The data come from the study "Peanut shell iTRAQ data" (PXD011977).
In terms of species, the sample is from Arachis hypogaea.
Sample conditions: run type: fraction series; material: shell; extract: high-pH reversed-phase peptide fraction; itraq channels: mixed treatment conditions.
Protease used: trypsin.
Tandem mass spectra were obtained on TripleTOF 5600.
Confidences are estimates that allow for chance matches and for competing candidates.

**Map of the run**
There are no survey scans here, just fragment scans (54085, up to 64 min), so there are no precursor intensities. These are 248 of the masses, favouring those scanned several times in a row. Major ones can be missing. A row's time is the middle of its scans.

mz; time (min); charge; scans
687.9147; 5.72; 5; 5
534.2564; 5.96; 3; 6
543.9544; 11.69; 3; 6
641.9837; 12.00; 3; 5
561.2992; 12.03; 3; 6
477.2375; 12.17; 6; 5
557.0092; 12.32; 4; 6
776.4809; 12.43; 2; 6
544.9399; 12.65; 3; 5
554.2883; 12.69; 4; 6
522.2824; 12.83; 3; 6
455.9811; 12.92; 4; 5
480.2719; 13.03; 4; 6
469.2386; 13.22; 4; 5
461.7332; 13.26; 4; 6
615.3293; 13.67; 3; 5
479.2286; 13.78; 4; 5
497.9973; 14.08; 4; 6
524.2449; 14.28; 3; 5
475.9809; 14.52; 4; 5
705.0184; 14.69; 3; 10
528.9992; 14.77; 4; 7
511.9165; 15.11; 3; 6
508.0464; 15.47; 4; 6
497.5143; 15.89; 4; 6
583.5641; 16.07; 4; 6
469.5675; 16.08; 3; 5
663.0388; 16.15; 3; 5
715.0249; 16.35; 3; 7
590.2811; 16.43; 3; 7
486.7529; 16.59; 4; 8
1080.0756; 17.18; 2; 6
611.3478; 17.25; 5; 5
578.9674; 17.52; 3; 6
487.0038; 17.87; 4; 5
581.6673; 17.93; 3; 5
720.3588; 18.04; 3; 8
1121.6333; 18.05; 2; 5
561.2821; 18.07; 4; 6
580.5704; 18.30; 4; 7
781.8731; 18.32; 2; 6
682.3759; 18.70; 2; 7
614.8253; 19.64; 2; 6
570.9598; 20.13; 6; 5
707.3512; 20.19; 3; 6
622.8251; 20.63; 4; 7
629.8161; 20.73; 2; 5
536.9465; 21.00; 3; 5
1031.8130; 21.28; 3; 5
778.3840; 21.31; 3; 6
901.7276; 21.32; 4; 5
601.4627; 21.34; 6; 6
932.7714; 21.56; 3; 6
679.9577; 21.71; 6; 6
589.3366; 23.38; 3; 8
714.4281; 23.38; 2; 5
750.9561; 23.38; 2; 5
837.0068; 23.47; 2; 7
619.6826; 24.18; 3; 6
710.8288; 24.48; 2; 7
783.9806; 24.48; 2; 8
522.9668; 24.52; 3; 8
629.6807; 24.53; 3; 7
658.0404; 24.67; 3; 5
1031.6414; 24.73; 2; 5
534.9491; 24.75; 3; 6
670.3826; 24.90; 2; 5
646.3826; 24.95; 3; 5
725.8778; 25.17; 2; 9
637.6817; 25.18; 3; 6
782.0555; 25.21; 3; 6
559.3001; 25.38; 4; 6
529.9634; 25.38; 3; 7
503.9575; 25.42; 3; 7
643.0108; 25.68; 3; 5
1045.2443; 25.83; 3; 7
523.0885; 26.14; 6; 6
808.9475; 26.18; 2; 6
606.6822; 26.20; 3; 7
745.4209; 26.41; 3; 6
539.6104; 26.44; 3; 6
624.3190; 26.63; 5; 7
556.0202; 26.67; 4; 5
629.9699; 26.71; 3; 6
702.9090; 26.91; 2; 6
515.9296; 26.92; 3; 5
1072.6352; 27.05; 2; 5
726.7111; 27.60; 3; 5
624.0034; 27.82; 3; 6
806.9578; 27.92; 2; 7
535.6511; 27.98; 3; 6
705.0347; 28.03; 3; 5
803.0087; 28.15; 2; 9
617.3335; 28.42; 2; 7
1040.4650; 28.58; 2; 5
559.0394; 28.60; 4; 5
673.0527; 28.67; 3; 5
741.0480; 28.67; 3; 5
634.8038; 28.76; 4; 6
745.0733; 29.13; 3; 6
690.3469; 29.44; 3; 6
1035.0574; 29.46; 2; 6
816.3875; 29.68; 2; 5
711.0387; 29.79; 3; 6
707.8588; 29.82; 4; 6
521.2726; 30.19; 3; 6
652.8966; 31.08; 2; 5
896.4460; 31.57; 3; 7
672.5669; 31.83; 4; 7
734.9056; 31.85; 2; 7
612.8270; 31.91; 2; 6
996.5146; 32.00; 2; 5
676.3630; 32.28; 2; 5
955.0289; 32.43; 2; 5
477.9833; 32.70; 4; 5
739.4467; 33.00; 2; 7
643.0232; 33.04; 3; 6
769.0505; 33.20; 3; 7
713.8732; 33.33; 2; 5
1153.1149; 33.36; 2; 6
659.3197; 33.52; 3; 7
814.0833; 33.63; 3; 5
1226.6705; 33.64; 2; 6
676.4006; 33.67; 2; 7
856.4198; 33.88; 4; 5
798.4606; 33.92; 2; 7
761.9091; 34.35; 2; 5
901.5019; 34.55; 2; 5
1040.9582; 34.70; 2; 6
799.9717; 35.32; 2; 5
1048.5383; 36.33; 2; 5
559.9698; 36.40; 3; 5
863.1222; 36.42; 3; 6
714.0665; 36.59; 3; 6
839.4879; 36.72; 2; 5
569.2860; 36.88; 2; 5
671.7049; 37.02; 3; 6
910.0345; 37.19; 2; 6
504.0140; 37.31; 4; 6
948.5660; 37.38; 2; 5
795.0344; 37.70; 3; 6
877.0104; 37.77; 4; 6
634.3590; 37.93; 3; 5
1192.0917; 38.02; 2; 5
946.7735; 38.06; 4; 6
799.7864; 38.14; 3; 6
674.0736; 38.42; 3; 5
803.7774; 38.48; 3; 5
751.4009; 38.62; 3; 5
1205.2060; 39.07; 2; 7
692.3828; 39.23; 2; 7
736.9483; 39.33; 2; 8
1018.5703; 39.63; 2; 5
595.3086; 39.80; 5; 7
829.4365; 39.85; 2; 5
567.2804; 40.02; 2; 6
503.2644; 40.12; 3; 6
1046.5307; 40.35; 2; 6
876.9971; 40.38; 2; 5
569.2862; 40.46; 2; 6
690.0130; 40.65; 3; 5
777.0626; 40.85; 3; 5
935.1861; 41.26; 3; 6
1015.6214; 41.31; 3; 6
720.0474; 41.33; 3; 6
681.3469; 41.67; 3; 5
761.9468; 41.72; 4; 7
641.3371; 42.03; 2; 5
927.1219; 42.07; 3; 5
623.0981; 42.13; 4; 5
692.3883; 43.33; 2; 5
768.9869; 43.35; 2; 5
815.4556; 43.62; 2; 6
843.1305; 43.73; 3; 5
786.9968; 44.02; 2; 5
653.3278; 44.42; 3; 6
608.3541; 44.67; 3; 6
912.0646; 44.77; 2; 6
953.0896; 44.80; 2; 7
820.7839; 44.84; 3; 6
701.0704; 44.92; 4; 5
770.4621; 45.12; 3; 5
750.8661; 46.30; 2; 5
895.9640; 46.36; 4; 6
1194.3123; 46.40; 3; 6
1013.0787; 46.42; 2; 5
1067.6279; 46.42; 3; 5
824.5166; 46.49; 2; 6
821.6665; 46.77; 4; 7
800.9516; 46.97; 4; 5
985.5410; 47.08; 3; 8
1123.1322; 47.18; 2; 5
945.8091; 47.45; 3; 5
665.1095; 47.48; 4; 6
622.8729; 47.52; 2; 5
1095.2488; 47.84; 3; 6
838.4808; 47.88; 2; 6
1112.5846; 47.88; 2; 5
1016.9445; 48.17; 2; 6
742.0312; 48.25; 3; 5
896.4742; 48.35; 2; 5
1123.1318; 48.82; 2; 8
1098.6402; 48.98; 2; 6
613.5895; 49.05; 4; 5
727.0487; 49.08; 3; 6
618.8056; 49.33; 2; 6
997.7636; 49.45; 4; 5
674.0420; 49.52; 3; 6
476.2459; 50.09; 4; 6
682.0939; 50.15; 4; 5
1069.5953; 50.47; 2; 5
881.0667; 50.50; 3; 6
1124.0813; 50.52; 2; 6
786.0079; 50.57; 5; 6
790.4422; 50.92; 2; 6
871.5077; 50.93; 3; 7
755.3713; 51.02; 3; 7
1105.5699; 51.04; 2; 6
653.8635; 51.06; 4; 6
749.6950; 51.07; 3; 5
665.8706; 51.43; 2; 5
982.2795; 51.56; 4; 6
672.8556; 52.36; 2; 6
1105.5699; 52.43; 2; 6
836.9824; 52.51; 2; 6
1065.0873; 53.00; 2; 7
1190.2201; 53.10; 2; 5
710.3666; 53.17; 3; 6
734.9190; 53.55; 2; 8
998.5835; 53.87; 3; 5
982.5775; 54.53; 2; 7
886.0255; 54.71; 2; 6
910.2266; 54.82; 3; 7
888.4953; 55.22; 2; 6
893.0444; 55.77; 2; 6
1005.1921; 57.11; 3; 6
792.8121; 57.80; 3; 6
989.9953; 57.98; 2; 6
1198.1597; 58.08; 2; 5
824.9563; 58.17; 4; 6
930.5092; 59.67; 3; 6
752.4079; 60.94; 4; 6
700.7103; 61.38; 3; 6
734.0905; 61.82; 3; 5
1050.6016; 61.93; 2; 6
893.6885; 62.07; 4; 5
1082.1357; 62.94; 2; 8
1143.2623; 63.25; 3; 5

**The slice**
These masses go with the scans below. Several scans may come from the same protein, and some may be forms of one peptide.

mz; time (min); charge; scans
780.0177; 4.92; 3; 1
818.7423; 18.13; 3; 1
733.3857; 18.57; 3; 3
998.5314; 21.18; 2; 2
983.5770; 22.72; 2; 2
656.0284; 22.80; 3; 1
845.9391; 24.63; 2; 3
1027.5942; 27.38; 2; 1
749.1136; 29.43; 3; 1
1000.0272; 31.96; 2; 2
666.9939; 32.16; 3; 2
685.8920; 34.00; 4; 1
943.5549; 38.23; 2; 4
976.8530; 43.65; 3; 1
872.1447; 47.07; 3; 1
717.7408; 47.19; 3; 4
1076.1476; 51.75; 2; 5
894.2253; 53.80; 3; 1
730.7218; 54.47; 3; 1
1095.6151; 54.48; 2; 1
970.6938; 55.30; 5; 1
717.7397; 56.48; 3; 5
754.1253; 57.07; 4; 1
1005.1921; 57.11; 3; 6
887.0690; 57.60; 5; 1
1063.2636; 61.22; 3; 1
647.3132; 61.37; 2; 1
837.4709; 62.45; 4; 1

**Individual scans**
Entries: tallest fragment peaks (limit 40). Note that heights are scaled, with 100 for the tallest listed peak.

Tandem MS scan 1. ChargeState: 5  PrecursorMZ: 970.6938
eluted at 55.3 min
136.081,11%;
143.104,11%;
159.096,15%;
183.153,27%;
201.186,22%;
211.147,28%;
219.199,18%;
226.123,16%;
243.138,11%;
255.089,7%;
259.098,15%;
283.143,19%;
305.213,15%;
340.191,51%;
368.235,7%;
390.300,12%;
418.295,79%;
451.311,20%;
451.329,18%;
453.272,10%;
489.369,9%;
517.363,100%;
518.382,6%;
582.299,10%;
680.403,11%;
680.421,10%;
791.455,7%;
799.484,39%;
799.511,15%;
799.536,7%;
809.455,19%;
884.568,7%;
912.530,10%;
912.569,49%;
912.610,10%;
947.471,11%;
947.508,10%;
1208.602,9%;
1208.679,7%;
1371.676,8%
Identified fragments: y1 at 451.31 | y3 at 680.42 | y4 at 809.46 | y9 at 1371.68 | b1 at 418.30 | b2 at 517.36 | b5 at 799.51 | b6 at 912.57 | y4-H2O at 791.46 | y5-NH3²⁺ at 453.27 | a1 at 390.30 | a2 at 489.37 | intact tag at 305.21
Candidate: [iTRAQ8plex]-IVPQGIPLEIEFSDENPLEC[Carbamidomethyl]ASSSEWM[Oxidation]VYGDNIETQK[iTRAQ8plex]
Certainty: 60%
Protein: Uncharacterized protein (Ahy_A05g023778, A0A445D4D6), if the peptide is right

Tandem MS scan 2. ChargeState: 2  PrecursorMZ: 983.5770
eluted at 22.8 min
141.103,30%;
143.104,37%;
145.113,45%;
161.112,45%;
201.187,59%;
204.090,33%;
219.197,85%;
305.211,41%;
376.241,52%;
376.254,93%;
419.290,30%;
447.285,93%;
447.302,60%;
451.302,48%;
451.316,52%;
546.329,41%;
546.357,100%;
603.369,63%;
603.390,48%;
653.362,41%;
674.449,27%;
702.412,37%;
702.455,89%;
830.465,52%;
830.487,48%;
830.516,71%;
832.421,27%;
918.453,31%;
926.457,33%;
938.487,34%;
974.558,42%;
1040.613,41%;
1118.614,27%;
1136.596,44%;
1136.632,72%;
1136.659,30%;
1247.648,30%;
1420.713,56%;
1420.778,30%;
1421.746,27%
Identified fragments: y1 at 451.32 | y7 at 1136.63 | y10 at 1420.78 | b1 at 376.25 | b2 at 447.29 | b3 at 546.36 | b4 at 603.37 | b5 at 702.46 | b6 at 830.52 | y7-H2O at 1118.61 | y8-NH3 at 1247.65 | a2 at 419.29 | a5 at 674.45 | parent-H2O²⁺ at 974.56
Candidate: [iTRAQ8plex]-AAVGVQPLSWSDK[iTRAQ8plex]
Certainty: 99%
Protein: SCP domain-containing protein (Ahy_Scaffold1g106852, A0A444WSQ4)

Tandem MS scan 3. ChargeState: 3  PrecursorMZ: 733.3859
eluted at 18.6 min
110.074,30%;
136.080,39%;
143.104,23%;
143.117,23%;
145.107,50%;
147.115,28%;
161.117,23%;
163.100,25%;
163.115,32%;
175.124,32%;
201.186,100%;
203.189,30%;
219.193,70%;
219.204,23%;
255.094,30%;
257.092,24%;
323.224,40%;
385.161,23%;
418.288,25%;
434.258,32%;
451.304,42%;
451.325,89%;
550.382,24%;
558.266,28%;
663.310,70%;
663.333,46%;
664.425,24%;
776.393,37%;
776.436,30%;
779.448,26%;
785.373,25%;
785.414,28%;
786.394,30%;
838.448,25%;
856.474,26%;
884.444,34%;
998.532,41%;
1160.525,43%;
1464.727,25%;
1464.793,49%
Identified fragments: y1 at 451.33 | y5 at 838.45 | b5 at 558.27 | b8 at 884.44
Candidate: RDGQTLNVLVTYDANSK[iTRAQ8plex]
Certainty: 40%
Protein: Legume lectin domain-containing protein (Ahy_A09g041438, A0A445BCR7), if the peptide is right

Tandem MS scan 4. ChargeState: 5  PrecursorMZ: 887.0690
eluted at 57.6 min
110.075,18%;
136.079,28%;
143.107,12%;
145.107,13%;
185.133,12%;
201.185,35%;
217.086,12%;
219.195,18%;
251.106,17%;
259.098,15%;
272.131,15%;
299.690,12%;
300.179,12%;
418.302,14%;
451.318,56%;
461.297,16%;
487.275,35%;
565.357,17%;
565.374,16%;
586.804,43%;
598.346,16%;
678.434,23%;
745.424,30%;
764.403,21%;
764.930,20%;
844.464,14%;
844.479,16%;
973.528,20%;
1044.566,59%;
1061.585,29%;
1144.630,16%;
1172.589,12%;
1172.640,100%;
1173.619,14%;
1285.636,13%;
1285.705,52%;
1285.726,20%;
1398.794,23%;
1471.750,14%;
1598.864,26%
Identified fragments: y1 at 451.32 | y2 at 565.36 | y3 at 678.43 | b2 at 461.30 | b3 at 598.35 | b4 at 745.42 | b5 at 844.48 | b6 at 973.53 | b6²⁺ at 487.28 | b7 at 1044.57 | b8 at 1172.64 | b9 at 1285.73 | b10 at 1398.79 | b12 at 1598.86 | b25-H2O²⁺ at 1471.75 | a8 at 1144.63 | Imm-Y at 136.08
Candidate: [iTRAQ8plex]-VGHFVEAQILEAIGVDYVDESEALAVADEQNHINK[iTRAQ8plex]
Certainty: 45%
Other contenders: [iTRAQ8plex]-VGHFVEAQILEALGVDYVDESEALAVADEQNHINK[iTRAQ8plex] [45%]
Leucine and isoleucine cannot be told apart here.
Protein: Pyridoxal 5'-phosphate synthase-like subunit PDX1 (Ahy_B09g094862, A0A444XCB7)

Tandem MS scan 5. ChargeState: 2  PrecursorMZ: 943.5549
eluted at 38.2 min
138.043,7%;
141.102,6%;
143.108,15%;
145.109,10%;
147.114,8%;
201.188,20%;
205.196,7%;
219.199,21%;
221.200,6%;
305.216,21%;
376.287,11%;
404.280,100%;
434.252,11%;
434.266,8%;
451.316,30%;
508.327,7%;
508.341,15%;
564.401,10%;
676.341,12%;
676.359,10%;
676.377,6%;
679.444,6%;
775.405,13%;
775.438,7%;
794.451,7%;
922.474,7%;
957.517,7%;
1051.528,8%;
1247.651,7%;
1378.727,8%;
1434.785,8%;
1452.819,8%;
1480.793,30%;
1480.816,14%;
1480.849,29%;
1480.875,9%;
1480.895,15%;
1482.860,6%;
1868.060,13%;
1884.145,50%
Identified fragments: y1 at 451.32 | y2 at 508.34 | y10 at 1452.82 | b1 at 434.25 | b3 at 676.36 | b4 at 775.44 | b5 at 922.47 | b6 at 1051.53 | b9 at 1378.73 | b8-H2O at 1247.65
Candidate: [iTRAQ8plex]-EQNVFETLIGK[iTRAQ8plex]
Certainty: 99%
Protein: T-complex protein 1 subunit epsilon (Ahy_B10g101769, A0A444X0C6)

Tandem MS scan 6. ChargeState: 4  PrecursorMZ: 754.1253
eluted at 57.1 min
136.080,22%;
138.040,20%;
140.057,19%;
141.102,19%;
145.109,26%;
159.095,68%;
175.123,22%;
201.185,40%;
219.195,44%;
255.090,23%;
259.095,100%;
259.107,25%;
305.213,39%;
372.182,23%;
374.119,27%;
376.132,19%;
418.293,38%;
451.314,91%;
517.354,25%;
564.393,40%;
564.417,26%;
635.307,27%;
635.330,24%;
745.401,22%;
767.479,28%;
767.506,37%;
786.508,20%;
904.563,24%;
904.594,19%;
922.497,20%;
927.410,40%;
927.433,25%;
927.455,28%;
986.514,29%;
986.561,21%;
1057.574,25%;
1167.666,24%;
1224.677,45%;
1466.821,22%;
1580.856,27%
Identified fragments: y9 at 986.51 | y10 at 1057.57 | b3 at 635.33 | b5 at 927.43 | intact tag at 305.21
Candidate: [iTRAQ8plex]-SQDYEIGDGTTGVVVMAGALLEQAER
Certainty: 60%
Protein: T-complex protein 1 subunit epsilon (Ahy_B10g101769, A0A444X0C6), if the peptide is right

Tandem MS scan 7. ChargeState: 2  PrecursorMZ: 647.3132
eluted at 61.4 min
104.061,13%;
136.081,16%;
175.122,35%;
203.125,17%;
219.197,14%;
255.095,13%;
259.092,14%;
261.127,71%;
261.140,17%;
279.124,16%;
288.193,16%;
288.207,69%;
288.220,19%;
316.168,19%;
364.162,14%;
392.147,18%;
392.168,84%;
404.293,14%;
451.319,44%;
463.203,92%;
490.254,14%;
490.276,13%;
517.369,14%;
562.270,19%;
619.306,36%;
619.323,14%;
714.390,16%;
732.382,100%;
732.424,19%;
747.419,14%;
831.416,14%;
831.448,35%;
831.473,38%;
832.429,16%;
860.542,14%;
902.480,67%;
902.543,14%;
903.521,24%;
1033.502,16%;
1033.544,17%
Identified fragments: y1 at 175.12 | y2 at 288.21 | y4 at 490.25 | y5 at 619.31 | y6 at 732.38 | y7 at 831.45 | y8 at 902.48 | y9 at 1033.54 | b2 at 261.13 | b3 at 392.17 | b4 at 463.20 | b5 at 562.27 | y6-H2O at 714.39 | a3 at 364.16
Candidate: [Acetyl]-AFMAVLESDLR
Certainty: 99%
Protein: Protein MON2 homolog (Ahy_B09g096751, A0A444XM27)

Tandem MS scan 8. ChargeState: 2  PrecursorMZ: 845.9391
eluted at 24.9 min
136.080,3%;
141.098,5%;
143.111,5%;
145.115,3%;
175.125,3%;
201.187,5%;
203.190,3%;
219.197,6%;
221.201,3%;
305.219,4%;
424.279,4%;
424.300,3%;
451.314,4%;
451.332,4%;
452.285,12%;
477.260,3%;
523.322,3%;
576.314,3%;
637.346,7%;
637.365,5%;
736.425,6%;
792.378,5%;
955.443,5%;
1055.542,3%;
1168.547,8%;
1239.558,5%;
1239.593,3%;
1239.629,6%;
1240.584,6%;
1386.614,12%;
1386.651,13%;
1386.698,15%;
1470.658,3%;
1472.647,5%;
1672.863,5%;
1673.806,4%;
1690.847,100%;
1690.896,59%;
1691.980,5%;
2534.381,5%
Identified fragments: y5 at 576.31 | y7 at 792.38 | y8 at 955.44 | y10 at 1168.55 | y11 at 1239.59 | b1 at 452.29 | b2 at 523.32 | b3 at 637.37 | b4 at 736.43 | a1 at 424.28
Candidate: [iTRAQ8plex]-FANVYSEVQSSR
Certainty: 99%
Protein: Pyrophosphate--fructose 6-phosphate 1-phosphotransferase subunit beta (PFP-BETA, A0A444ZCU5)

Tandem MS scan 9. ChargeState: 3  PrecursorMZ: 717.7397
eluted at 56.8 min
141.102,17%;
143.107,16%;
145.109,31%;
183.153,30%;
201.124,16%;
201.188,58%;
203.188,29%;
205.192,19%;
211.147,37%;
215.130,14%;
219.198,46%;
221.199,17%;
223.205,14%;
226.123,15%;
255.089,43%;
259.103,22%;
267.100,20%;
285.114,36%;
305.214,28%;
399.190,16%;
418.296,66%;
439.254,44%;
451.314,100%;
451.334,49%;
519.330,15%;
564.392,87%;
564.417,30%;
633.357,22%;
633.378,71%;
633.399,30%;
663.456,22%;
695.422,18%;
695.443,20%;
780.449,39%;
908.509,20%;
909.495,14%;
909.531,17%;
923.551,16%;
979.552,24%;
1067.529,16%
Identified fragments: y1 at 451.31 | y2 at 564.39 | y3 at 663.46 | b1 at 418.30 | b2 at 519.33 | b3 at 633.38 | b4 at 780.45 | b5 at 908.51 | b6 at 979.55
Candidate: [iTRAQ8plex]-LTNFQAQFSFVIK[iTRAQ8plex]
Certainty: 99%
Protein: Legume lectin domain-containing protein (Ahy_A09g041438, A0A445BCR7)

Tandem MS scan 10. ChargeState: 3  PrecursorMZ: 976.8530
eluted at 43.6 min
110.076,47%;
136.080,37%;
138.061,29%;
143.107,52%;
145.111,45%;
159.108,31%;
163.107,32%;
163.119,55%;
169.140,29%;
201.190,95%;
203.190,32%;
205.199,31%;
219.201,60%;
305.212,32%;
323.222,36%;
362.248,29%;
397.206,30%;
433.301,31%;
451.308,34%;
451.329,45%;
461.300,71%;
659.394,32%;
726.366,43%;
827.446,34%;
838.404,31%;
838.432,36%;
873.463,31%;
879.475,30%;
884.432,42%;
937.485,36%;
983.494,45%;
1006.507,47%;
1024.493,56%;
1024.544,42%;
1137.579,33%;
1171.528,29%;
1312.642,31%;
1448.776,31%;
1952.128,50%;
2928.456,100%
Identified fragments: y1 at 451.31 | y3 at 726.37 | y5 at 884.43 | y6 at 983.49 | b2 at 461.30 | b5 at 838.43 | b6 at 937.49 | b7 at 1024.54 | b14²⁺ at 879.48 | y13-NH3²⁺ at 838.40 | b7-H2O at 1006.51 | a2 at 433.30 | intact tag at 305.21
Candidate: [iTRAQ8plex]-GVFDDVSLVLVGDHGMVGTC[Carbamidomethyl]DK[iTRAQ8plex]
Certainty: 90%
Protein: Uncharacterized protein (Ahy_A05g023369, A0A445D3G2)

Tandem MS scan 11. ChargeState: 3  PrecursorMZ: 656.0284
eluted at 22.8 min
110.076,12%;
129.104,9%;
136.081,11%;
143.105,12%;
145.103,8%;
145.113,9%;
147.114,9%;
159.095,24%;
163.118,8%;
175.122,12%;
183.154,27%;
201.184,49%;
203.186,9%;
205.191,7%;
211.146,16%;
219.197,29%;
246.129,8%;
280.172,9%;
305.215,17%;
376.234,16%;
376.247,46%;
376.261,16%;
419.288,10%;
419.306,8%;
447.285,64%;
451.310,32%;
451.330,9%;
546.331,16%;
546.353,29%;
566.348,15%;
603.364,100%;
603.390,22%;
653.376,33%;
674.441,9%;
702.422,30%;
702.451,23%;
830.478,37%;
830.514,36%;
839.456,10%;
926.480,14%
Same neutral mass as scan 2, at another charge and at about the same time. Shared peaks include that scan's b1, b2, b3, b5, b6 and y1.
Identified fragments: y1 at 451.31 | y2 at 566.35 | y3 at 653.38 | y4 at 839.46 | y5 at 926.48 | b1 at 376.25 | b2 at 447.29 | b3 at 546.35 | b5 at 702.45 | b6 at 830.51 | a2 at 419.29
Candidate: [iTRAQ8plex]-AAVGVQPLSWSDK[iTRAQ8plex]
Certainty: 99%
Protein: SCP domain-containing protein (Ahy_Scaffold1g106852, A0A444WSQ4)

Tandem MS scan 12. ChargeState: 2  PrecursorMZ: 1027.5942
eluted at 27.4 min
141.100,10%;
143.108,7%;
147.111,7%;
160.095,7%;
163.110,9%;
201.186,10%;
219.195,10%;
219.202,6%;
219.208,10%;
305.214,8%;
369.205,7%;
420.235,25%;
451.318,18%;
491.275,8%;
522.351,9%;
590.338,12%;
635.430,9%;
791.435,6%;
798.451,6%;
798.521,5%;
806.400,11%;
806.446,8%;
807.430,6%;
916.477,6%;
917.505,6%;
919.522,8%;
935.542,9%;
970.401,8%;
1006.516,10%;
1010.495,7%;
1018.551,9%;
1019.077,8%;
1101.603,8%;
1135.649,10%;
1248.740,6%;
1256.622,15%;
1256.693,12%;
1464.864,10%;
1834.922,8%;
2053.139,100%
Identified fragments: y1 at 451.32 | y2 at 522.35 | y3 at 635.43 | y5 at 935.54 | y7 at 1135.65 | y8 at 1248.74 | y10 at 1464.86 | b1 at 420.24 | b2 at 491.28 | b3 at 590.34 | b5 at 806.40 | b6 at 919.52 | b7 at 1006.52 | b9 at 1256.69 | b8-H2O at 1101.60 | parent-NH3²⁺ at 1019.08
Candidate: [iTRAQ8plex]-DAVTDLSLHYLAK[iTRAQ8plex]
Certainty: 99%
Protein: T-complex protein 1 subunit delta (Ahy_B03g062418, A0A444ZUB2)

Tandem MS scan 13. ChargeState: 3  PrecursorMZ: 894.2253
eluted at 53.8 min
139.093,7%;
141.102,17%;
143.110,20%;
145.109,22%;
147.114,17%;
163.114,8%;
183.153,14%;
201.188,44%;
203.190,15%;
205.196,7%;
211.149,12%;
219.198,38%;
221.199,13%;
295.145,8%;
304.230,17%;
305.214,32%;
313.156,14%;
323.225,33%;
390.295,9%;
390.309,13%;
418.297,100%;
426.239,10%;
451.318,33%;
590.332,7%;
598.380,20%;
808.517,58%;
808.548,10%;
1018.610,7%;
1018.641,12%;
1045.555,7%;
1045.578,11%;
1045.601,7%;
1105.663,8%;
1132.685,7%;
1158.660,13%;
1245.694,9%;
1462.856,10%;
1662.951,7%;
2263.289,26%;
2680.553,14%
Identified fragments: y1 at 451.32 | y7 at 1105.66 | b1 at 418.30 | b6 at 1018.64 | y16-NH3²⁺ at 1045.60 | intact tag at 305.21
Candidate: [iTRAQ8plex]-LRLSFPAIPIYARAQDLK[iTRAQ8plex]
Certainty: 60%
Protein: RCK N-terminal domain-containing protein (Ahy_A03g011777, A0A445DRQ9), if the peptide is right

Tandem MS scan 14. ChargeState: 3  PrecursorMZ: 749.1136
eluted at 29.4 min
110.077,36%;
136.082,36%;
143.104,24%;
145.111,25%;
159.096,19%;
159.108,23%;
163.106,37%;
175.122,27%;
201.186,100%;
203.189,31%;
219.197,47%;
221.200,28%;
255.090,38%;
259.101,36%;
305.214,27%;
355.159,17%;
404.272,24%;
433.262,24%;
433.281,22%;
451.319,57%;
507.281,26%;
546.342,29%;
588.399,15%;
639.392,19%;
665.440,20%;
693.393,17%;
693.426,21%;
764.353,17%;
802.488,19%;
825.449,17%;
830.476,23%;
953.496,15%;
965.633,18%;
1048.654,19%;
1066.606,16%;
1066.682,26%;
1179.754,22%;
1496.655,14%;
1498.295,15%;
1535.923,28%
Identified fragments: y1 at 451.32 | y3 at 639.39 | y5 at 825.45 | y7 at 1066.61 | b3 at 965.63 | b4 at 1066.68 | b5 at 1179.75 | b8 at 1535.92 | b4-H2O at 1048.65 | intact tag at 305.21
Candidate: [iTRAQ8plex]-K[iTRAQ8plex]VETLLQDATSK[iTRAQ8plex]
Certainty: 99%
Protein: Succinate-semialdehyde dehydrogenase (Ahy_A07g035935, A0A445CEU3)

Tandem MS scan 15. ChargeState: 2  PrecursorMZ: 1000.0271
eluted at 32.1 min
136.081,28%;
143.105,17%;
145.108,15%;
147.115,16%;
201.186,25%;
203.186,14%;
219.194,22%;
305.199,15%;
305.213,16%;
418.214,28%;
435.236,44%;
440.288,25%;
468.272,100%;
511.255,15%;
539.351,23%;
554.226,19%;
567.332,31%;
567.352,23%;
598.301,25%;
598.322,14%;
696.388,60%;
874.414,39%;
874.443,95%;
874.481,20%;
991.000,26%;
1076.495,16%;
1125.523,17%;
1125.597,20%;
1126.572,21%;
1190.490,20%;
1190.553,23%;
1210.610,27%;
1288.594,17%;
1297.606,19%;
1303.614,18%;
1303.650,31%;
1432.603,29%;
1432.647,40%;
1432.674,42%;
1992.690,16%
Identified fragments: y3 at 435.24 | y4 at 598.30 | y6 at 874.44 | y8 at 1076.50 | y9 at 1190.55 | y10 at 1303.61 | y11 at 1432.67 | b1 at 468.27 | b2 at 567.35 | b3 at 696.39 | y3-NH3 at 418.21 | a1 at 440.29 | a2 at 539.35 | parent-H2O²⁺ at 991.00 | intact tag at 305.21
Candidate: [iTRAQ8plex]-YVELNSDYIYPYR
Certainty: 99%
Protein: Pyrophosphate--fructose 6-phosphate 1-phosphotransferase subunit beta (PFP-BETA, A0A444ZCU5)

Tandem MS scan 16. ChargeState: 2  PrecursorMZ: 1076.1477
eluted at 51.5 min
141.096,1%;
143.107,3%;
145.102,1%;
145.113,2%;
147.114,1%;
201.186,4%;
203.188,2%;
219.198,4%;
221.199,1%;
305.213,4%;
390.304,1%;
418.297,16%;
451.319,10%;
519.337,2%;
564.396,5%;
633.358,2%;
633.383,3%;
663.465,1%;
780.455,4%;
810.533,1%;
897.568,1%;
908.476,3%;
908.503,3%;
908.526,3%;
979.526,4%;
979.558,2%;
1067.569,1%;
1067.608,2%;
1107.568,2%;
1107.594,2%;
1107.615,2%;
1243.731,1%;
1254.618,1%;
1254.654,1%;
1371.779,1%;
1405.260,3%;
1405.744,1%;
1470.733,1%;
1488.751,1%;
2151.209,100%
Same neutral mass as scan 9, at another charge, but 5 min earlier. Shared peaks include scan 9's b2, b3, b4, b5, b6, y1, y2 and y3.
Identified fragments: y1 at 451.32 | y2 at 564.40 | y3 at 663.47 | y4 at 810.53 | y5 at 897.57 | y8 at 1243.73 | y9 at 1371.78 | b1 at 418.30 | b2 at 519.34 | b3 at 633.38 | b4 at 780.46 | b5 at 908.50 | b6 at 979.56 | b7 at 1107.62 | b8 at 1254.65 | b10 at 1488.75 | b10-H2O at 1470.73 | a1 at 390.30 | parent-NH3²⁺ at 1067.61 | intact tag at 305.21
Candidate: [iTRAQ8plex]-LTNFQAQFSFVIK[iTRAQ8plex]
Certainty: 99%
Protein: Legume lectin domain-containing protein (Ahy_A09g041438, A0A445BCR7)

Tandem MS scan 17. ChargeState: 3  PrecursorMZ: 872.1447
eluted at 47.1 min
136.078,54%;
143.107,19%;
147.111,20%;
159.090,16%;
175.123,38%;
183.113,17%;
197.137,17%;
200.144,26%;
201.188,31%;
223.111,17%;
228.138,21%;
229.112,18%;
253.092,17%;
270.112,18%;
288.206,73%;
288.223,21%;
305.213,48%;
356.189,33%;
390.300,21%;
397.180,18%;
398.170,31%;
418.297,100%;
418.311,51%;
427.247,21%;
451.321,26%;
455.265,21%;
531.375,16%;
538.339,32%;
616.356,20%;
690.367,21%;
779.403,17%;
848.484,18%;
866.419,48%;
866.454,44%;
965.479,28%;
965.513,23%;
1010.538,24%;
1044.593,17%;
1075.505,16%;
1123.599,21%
Identified fragments: y1 at 451.32 | y6 at 1010.54 | y7 at 1123.60 | b1 at 418.30 | b5 at 848.48 | b7 at 1044.59 | a1 at 390.30 | parent-NH3³⁺ at 866.45 | intact tag at 305.21
Candidate: [iTRAQ8plex]-IPMTTPVFTQAIDDELSK[iTRAQ8plex]
Certainty: 90%
Protein: SOUL heme-binding protein (Ahy_A05g022287, A0A445D0C1)

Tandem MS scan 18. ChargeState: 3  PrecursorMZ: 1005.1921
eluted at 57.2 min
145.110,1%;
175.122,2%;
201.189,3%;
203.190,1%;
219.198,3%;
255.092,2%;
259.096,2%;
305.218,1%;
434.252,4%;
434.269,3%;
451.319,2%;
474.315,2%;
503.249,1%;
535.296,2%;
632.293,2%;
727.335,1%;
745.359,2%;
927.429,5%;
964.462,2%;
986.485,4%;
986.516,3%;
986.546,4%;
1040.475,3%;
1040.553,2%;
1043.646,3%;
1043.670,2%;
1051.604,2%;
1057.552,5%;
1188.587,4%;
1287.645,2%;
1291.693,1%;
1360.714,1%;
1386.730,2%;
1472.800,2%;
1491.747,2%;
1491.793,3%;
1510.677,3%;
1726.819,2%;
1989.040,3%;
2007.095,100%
Identified fragments: y4 at 503.25 | y5 at 632.29 | y9 at 986.52 | y10 at 1057.55 | y11 at 1188.59 | y12 at 1287.65 | y13 at 1386.73 | b5 at 927.43 | b14 at 1726.82 | b12-H2O at 1510.68
Candidate: [iTRAQ8plex]-SQDYEIGDGTTGVVVMAGALLEQAER
Certainty: 90%
Protein: T-complex protein 1 subunit epsilon (Ahy_B10g101769, A0A444X0C6)

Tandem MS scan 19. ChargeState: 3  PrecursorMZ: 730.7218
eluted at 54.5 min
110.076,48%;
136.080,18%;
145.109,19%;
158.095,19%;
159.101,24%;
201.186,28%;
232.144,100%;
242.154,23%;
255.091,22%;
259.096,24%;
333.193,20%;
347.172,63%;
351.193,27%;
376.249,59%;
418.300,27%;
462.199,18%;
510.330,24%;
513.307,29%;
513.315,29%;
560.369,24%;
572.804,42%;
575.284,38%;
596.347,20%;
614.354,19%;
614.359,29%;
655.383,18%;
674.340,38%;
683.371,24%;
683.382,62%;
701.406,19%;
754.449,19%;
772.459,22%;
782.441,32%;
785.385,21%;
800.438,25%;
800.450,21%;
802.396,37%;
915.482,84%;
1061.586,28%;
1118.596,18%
Identified fragments: y2 at 232.14 | y3 at 347.17 | y4 at 462.20 | y5 at 575.28 | y6 at 674.34 | y7 at 802.40 | y8 at 915.48 | b1 at 376.25 | b2 at 513.31 | b3 at 614.35 | b4²⁺ at 351.19 | b5 at 800.45 | b7 at 1061.59 | y1-NH3 at 158.10 | y7-NH3 at 785.39 | b3-H2O at 596.35 | b4-H2O at 683.38 | b5-H2O at 782.44 | b8-H2O²⁺ at 572.80 | a5 at 772.46
Candidate: [iTRAQ8plex]-AHTSVFNTLLQVLDDGR
Certainty: 99%
Protein: Chaperone protein ClpB1 (Ahy_A01g000191, A0A445EJN5)

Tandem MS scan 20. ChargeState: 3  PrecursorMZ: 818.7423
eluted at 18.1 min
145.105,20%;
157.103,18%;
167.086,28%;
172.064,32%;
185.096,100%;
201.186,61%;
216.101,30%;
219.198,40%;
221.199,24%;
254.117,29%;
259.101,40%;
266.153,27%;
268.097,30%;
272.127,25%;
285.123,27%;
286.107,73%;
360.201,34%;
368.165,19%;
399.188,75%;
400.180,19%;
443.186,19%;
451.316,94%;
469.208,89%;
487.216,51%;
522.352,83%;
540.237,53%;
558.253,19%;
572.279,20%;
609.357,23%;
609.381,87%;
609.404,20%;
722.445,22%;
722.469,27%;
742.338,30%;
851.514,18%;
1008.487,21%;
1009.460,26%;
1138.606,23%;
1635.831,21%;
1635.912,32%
Identified fragments: y1 at 451.32 | y2 at 522.35 | y3 at 609.38 | y4 at 722.47 | y5 at 851.51 | y8 at 1138.61 | b3 at 272.13 | b5 at 487.22 | b6 at 558.25 | b3-H2O at 254.12 | b5-H2O at 469.21 | b6-H2O at 540.24 | b8-H2O at 742.34 | internal PSVD at 399.19
Candidate: [Acetyl]-AASNTATTPSVDSASAEELSAK[iTRAQ8plex]
Certainty: 90%
Protein: DUF7963 domain-containing protein (Ahy_Scaffold1g106591, A0A444WQP1)

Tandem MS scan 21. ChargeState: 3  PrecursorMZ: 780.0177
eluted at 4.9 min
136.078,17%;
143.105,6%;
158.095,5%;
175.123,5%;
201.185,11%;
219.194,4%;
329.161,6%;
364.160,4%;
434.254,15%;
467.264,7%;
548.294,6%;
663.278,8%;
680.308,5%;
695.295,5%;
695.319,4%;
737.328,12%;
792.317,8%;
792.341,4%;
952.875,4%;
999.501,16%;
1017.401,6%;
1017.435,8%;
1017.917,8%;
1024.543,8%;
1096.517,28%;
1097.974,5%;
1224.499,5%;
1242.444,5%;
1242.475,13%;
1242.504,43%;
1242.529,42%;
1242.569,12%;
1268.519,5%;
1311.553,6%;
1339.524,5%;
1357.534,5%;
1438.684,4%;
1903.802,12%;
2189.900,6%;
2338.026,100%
Identified fragments: y8 at 680.31 | y9 at 737.33 | y16 at 1242.53 | y17 at 1357.53 | b1 at 434.25 | b3 at 548.29 | b7 at 1096.52 | b13 at 1438.68 | y1-NH3 at 158.10 | y4-NH3 at 329.16 | y8-NH3 at 663.28 | b14-H2O²⁺ at 792.34 | parent at 2338.03 | Imm-Y at 136.08
Candidate: [iTRAQ8plex]-EGGYNRN[Deamidated]GGGGGGYGGGGYGGGR
Certainty: 85%
Protein: RRM domain-containing protein (Ahy_B03g068103, A0A445A903)

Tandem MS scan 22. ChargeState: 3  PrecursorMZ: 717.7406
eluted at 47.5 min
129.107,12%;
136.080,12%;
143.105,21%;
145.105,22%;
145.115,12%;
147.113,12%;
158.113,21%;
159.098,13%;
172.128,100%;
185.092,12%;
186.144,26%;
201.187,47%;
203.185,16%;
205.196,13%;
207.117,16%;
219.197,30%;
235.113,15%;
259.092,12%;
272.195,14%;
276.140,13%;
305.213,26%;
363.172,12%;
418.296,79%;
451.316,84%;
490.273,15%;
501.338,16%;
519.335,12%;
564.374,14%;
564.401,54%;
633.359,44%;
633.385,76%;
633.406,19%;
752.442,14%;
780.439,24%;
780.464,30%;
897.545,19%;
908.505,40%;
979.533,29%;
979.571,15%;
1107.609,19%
The same precursor as scan 9, but 9 min earlier. Recurring here: that scan's b1, b2, b3, b4, b5, b6, y1 and y2.
Identified fragments: y1 at 451.32 | y2 at 564.40 | b1 at 418.30 | b2 at 519.34 | b3 at 633.39 | b4 at 780.46 | b5 at 908.51 | b6 at 979.53 | b7 at 1107.61 | b2-H2O at 501.34 | intact tag at 305.21
Candidate: [iTRAQ8plex]-LTNFQAQFSFVIK[iTRAQ8plex]
Certainty: 99%
Protein: Legume lectin domain-containing protein (Ahy_A09g041438, A0A445BCR7)

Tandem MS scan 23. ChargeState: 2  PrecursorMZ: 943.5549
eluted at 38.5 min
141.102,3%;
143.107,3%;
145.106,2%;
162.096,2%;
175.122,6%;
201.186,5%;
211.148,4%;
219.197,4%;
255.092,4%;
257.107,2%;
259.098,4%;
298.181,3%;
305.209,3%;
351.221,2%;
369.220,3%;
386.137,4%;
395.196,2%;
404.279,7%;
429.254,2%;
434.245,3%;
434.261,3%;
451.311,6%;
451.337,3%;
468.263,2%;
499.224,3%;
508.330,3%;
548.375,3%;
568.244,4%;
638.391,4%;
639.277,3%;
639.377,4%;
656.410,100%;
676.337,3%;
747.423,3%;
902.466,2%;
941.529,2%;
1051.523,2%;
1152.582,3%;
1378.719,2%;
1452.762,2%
The same precursor as scan 5 and at about the same time. The peaks in common include scan 5's b1, b6, b9, y1 and y2.
Identified fragments: y1 at 451.31 | y2 at 508.33 | b1 at 434.26 | b3 at 676.34 | b6 at 1051.52 | b7 at 1152.58 | b9 at 1378.72 | intact tag at 305.21
Candidate: [iTRAQ8plex]-EQNVFETLIGK[iTRAQ8plex]
Certainty: 90%
Protein: T-complex protein 1 subunit epsilon (Ahy_B10g101769, A0A444X0C6)

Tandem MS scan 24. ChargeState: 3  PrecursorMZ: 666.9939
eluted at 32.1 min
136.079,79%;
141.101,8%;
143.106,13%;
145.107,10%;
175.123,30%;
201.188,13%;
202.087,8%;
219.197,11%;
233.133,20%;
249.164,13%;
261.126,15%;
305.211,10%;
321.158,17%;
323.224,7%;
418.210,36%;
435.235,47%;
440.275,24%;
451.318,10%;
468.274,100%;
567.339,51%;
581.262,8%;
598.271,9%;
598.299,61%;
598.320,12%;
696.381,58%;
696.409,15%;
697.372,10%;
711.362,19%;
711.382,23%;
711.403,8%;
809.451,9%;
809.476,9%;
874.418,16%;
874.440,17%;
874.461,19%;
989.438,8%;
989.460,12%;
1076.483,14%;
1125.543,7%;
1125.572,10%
The same neutral mass as scan 15, at another charge and at about the same time. Recurring here: scan 15's b1, b2, b3, y3, y4 and y6.
Identified fragments: y3 at 435.24 | y4 at 598.30 | y5 at 711.38 | y6 at 874.44 | y7 at 989.46 | b1 at 468.27 | b2 at 567.34 | b3 at 696.38 | b4 at 809.48 | b7 at 1125.57 | y2-NH3 at 321.16 | y3-NH3 at 418.21 | y4-NH3 at 581.26 | a1 at 440.28 | intact tag at 305.21
Candidate: [iTRAQ8plex]-YVELNSDYIYPYR
Certainty: 99%
Protein: Pyrophosphate--fructose 6-phosphate 1-phosphotransferase subunit beta (PFP-BETA, A0A444ZCU5)

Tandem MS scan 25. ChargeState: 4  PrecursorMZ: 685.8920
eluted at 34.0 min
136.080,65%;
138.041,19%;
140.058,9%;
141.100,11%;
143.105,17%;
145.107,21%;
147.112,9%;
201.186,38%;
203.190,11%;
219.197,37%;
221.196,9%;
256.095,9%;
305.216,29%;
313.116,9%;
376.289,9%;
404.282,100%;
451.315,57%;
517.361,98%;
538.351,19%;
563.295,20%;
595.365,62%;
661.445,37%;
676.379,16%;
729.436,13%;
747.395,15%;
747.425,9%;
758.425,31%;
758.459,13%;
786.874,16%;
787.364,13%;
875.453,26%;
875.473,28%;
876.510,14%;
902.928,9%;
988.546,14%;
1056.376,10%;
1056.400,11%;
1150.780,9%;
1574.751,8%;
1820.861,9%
Identified fragments: y1 at 451.32 | y3 at 661.45 | y5 at 1150.78 | b2 at 563.30 | b3 at 676.38 | b4 at 747.43 | b5 at 875.47 | b6 at 988.55
Candidate: [iTRAQ8plex]-EELAQLMTLEQGK[iTRAQ8plex]PLK[iTRAQ8plex]
Certainty: 99%
Protein: Succinate-semialdehyde dehydrogenase (Ahy_A07g035935, A0A445CEU3)

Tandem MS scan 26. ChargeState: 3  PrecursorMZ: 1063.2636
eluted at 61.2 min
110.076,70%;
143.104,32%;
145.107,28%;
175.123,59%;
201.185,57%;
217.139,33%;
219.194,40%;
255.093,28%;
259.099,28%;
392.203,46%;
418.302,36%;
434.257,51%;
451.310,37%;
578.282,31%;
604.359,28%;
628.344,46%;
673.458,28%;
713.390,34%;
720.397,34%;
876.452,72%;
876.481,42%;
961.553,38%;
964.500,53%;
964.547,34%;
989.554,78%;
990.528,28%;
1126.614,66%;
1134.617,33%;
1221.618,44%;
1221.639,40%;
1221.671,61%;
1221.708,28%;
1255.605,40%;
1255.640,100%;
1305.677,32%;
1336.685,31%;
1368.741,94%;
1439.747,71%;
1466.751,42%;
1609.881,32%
Identified fragments: y7 at 964.55 | y10 at 1221.67 | y11 at 1336.69 | b1 at 418.30 | b5 at 876.48 | b6 at 989.55 | b7 at 1126.61 | b8 at 1255.64 | b8²⁺ at 628.34 | b9 at 1368.74 | b10²⁺ at 720.40 | b12 at 1609.88
Candidate: [iTRAQ8plex]-LSQENLHELALGIEDSGLPFFWVLR
Certainty: 90%
Protein: UDP-glycosyltransferases domain-containing protein (Ahy_A10g050770, A0A445BAG5)

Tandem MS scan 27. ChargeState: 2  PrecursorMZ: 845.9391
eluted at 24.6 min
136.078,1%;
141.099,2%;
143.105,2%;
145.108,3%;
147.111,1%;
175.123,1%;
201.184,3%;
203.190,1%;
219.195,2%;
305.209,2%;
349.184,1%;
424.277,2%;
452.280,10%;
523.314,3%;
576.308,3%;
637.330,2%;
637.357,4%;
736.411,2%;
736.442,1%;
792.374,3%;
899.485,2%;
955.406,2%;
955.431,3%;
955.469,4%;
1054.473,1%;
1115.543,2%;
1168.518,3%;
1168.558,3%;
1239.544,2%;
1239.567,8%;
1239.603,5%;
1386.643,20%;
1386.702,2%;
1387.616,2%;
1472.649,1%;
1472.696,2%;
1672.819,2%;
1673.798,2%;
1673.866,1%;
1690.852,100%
The same precursor as scan 8 and at about the same time. Shared peaks include scan 8's b2, b3, b4, y5, y7, y8, y10 and y11.
Identified fragments: y3 at 349.18 | y5 at 576.31 | y7 at 792.37 | y8 at 955.43 | y10 at 1168.56 | y11 at 1239.60 | b1 at 452.28 | b2 at 523.31 | b3 at 637.36 | b4 at 736.44 | b5 at 899.49 | Imm-Y at 136.08 | intact tag at 305.21
Candidate: [iTRAQ8plex]-FANVYSEVQSSR
Certainty: 99%
Protein: Pyrophosphate--fructose 6-phosphate 1-phosphotransferase subunit beta (PFP-BETA, A0A444ZCU5)

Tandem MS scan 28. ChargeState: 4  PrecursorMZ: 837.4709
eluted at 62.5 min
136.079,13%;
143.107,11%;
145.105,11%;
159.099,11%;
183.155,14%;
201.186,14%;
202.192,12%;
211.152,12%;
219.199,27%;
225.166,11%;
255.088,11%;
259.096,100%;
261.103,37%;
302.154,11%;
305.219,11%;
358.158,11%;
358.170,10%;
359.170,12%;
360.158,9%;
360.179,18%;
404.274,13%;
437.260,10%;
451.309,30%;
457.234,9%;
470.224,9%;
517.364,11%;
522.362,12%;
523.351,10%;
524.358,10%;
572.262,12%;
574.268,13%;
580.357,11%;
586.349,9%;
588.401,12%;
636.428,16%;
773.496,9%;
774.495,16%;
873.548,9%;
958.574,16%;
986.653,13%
Identified fragments: y1 at 451.31 | b1 at 404.27 | b2 at 517.36 | b3 at 588.40 | b7 at 958.57
Candidate: [iTRAQ8plex]-VIANQAGVPLLYVPLEAIMSEYYGK[iTRAQ8plex]
Certainty: 50%
Protein: AAA+ ATPase domain-containing protein (Ahy_B04g069510, A0A444ZD10), if the peptide is right

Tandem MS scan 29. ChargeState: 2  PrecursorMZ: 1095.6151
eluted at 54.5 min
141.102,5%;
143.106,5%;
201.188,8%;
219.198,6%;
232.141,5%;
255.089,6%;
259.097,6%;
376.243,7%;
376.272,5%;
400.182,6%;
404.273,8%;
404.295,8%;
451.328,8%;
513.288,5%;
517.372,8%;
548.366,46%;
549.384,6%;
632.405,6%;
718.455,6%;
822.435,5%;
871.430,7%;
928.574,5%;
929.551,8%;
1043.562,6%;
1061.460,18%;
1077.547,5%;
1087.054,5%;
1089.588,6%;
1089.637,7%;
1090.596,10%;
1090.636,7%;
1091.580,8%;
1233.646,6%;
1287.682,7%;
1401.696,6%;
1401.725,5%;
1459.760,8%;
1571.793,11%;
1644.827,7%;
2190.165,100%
Identified fragments: y2 at 232.14 | b1 at 376.24 | b7-H2O at 1043.56
Candidate: [iTRAQ8plex]-AHTSVFNTLLQVLDDGR
Certainty: 60%
Other contenders: [iTRAQ8plex]-AGVPFQQGLIRSHYVGR isolated at M+1 [5%]
More than one sequence is compatible with the scan.
Protein: Chaperone protein ClpB1 (Ahy_A01g000191, A0A445EJN5), if the peptide is right

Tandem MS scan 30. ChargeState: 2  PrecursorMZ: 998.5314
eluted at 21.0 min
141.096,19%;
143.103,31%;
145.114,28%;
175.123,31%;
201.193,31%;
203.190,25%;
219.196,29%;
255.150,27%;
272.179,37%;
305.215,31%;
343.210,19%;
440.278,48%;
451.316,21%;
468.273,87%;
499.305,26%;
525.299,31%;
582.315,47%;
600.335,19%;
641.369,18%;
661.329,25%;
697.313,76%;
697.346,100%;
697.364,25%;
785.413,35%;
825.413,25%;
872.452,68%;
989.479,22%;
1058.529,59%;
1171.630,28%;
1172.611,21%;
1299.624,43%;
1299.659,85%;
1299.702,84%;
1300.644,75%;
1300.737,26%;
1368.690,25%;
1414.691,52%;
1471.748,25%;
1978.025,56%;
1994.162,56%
Identified fragments: y3 at 343.21 | y5 at 499.31 | y7 at 641.37 | y9 at 785.41 | y10 at 872.45 | y11 at 1058.53 | y12 at 1171.63 | y13 at 1299.66 | y14 at 1414.69 | y15 at 1471.75 | b1 at 468.27 | b2 at 525.30 | b3 at 582.32 | b4 at 697.35 | b5 at 825.41 | y2-NH3 at 255.15 | a1 at 440.28
Candidate: [iTRAQ8plex]-YGGN[Deamidated]QLWSGSAAGVAPR
Certainty: 90%
Protein: SCP domain-containing protein (Ahy_Scaffold1g106852, A0A444WSQ4)

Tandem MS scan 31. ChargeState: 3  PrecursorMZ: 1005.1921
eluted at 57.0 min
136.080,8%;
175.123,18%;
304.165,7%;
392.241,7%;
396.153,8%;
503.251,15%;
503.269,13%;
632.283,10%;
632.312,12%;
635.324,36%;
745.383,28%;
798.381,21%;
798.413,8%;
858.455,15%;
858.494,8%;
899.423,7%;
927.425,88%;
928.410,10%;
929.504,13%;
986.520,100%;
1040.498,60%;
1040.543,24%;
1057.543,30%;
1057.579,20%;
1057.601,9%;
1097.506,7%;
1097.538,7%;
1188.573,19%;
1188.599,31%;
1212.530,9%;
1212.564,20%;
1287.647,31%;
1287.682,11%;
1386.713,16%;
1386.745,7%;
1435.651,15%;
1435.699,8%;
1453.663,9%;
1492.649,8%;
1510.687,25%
The same precursor as scan 18 and at about the same time. The peaks in common include that scan's b5, y4, y9, y11 and y13.
Identified fragments: y2 at 304.17 | y4 at 503.25 | y5 at 632.31 | y6 at 745.38 | y7 at 858.46 | y8 at 929.50 | y9 at 986.52 | y10 at 1057.58 | y11 at 1188.60 | y12 at 1287.68 | y13 at 1386.75 | b1 at 392.24 | b3 at 635.32 | b4 at 798.38 | b5 at 927.43 | b7 at 1097.54 | b8 at 1212.56 | y10-NH3 at 1040.54 | b2-NH3 at 503.27 | b11-H2O at 1453.66 | b12-H2O at 1510.69
Candidate: [iTRAQ8plex]-SQDYEIGDGTTGVVVMAGALLEQAER
Certainty: 99%
Protein: T-complex protein 1 subunit epsilon (Ahy_B10g101769, A0A444X0C6)

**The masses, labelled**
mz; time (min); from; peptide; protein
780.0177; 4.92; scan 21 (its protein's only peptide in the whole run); [iTRAQ8plex]-EGGYNRN[Deamidated]GGGGGGYGGGGYGGGR; RRM domain-containing protein (A0A445A903) (rests on one peptide)
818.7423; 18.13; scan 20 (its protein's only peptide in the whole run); [Acetyl]-AASNTATTPSVDSASAEELSAK[iTRAQ8plex]; DUF7963 domain-containing protein (A0A444WQP1) (rests on one peptide)
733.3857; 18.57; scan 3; RDGQTLNVLVTYDANSK[iTRAQ8plex] (only a guess); Legume lectin domain-containing protein (A0A445BCR7), if the peptide is right
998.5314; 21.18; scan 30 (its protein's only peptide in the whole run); [iTRAQ8plex]-YGGN[Deamidated]QLWSGSAAGVAPR; SCP domain-containing protein (A0A444WSQ4) (rests on one peptide)
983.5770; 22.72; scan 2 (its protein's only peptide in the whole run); [iTRAQ8plex]-AAVGVQPLSWSDK[iTRAQ8plex]; SCP domain-containing protein (A0A444WSQ4) (rests on one peptide)
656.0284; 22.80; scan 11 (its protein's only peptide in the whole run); [iTRAQ8plex]-AAVGVQPLSWSDK[iTRAQ8plex]; SCP domain-containing protein (A0A444WSQ4) (rests on one peptide)
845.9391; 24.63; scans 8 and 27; [iTRAQ8plex]-FANVYSEVQSSR; PFP-BETA
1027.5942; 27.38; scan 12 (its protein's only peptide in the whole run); [iTRAQ8plex]-DAVTDLSLHYLAK[iTRAQ8plex]; T-complex protein 1 subunit delta (A0A444ZUB2) (rests on one peptide)
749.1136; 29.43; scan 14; [iTRAQ8plex]-K[iTRAQ8plex]VETLLQDATSK[iTRAQ8plex]; Succinate-semialdehyde dehydrogenase (A0A445CEU3)
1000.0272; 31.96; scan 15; [iTRAQ8plex]-YVELNSDYIYPYR; PFP-BETA
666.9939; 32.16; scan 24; [iTRAQ8plex]-YVELNSDYIYPYR; PFP-BETA
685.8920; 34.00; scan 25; [iTRAQ8plex]-EELAQLMTLEQGK[iTRAQ8plex]PLK[iTRAQ8plex]; Succinate-semialdehyde dehydrogenase (A0A445CEU3)
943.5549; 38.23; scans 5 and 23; [iTRAQ8plex]-EQNVFETLIGK[iTRAQ8plex]; T-complex protein 1 subunit epsilon (A0A444X0C6)
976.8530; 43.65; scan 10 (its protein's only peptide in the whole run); [iTRAQ8plex]-GVFDDVSLVLVGDHGMVGTC[Carbamidomethyl]DK[iTRAQ8plex]; Uncharacterized protein (A0A445D3G2) (rests on one peptide)
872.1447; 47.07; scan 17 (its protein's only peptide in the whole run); [iTRAQ8plex]-IPMTTPVFTQAIDDELSK[iTRAQ8plex]; SOUL heme-binding protein (A0A445D0C1) (rests on one peptide)
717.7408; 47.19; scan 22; [iTRAQ8plex]-LTNFQAQFSFVIK[iTRAQ8plex]; Legume lectin domain-containing protein (A0A445BCR7)
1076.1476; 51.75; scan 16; [iTRAQ8plex]-LTNFQAQFSFVIK[iTRAQ8plex]; Legume lectin domain-containing protein (A0A445BCR7)
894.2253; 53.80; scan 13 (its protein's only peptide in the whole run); [iTRAQ8plex]-LRLSFPAIPIYARAQDLK[iTRAQ8plex] (uncertain); RCK N-terminal domain-containing protein (A0A445DRQ9), if the peptide is right (rests on one peptide)
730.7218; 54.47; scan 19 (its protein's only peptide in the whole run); [iTRAQ8plex]-AHTSVFNTLLQVLDDGR; Chaperone protein ClpB1 (A0A445EJN5) (rests on one peptide)
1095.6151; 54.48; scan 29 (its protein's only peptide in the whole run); [iTRAQ8plex]-AHTSVFNTLLQVLDDGR (uncertain); Chaperone protein ClpB1 (A0A445EJN5), if the peptide is right (rests on one peptide)
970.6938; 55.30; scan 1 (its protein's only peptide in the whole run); [iTRAQ8plex]-IVPQGIPLEIEFSDENPLEC[Carbamidomethyl]ASSSEWM[Oxidation]VYGDNIETQK[iTRAQ8plex] (uncertain); Uncharacterized protein (A0A445D4D6), if the peptide is right (rests on one peptide)
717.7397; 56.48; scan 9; [iTRAQ8plex]-LTNFQAQFSFVIK[iTRAQ8plex]; Legume lectin domain-containing protein (A0A445BCR7)
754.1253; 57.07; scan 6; [iTRAQ8plex]-SQDYEIGDGTTGVVVMAGALLEQAER (uncertain); T-complex protein 1 subunit epsilon (A0A444X0C6), if the peptide is right
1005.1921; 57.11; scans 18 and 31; [iTRAQ8plex]-SQDYEIGDGTTGVVVMAGALLEQAER; T-complex protein 1 subunit epsilon (A0A444X0C6)
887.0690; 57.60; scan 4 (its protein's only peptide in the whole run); [iTRAQ8plex]-VGHFVEAQILEAIGVDYVDESEALAVADEQNHINK[iTRAQ8plex] (I or L uncertain); Pyridoxal 5'-phosphate synthase-like subunit PDX1 (A0A444XCB7) (rests on one peptide)
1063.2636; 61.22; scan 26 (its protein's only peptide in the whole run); [iTRAQ8plex]-LSQENLHELALGIEDSGLPFFWVLR; UDP-glycosyltransferases domain-containing protein (A0A445BAG5) (rests on one peptide)
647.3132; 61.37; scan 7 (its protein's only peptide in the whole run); [Acetyl]-AFMAVLESDLR; Protein MON2 homolog (A0A444XM27) (rests on one peptide)
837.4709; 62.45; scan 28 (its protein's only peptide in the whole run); [iTRAQ8plex]-VIANQAGVPLLYVPLEAIMSEYYGK[iTRAQ8plex] (uncertain); AAA+ ATPase domain-containing protein (A0A444ZD10), if the peptide is right (rests on one peptide)

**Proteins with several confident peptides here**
- Scans 2, 11 and 30: 2 peptides of SCP domain-containing protein (Ahy_Scaffold1g106852, A0A444WSQ4). These scans cover residues 40-52 and 80-96 of its 167 residues.
- Scans 5, 18, 23 and 31: 2 peptides of T-complex protein 1 subunit epsilon (Ahy_B10g101769, A0A444X0C6). These scans cover residues 93-118 and 555-565 of its 591 residues. Scan 6 may belong here too.
- Scans 8, 15, 24 and 27: 2 peptides of Pyrophosphate--fructose 6-phosphate 1-phosphotransferase subunit beta (PFP-BETA, A0A444ZCU5). These scans cover residues 21-32 and 140-152 of its 562 residues.
- Scans 14 and 25: 2 peptides of Succinate-semialdehyde dehydrogenase (Ahy_A07g035935, A0A445CEU3). These scans cover residues 141-156 and 392-403 of its 539 residues.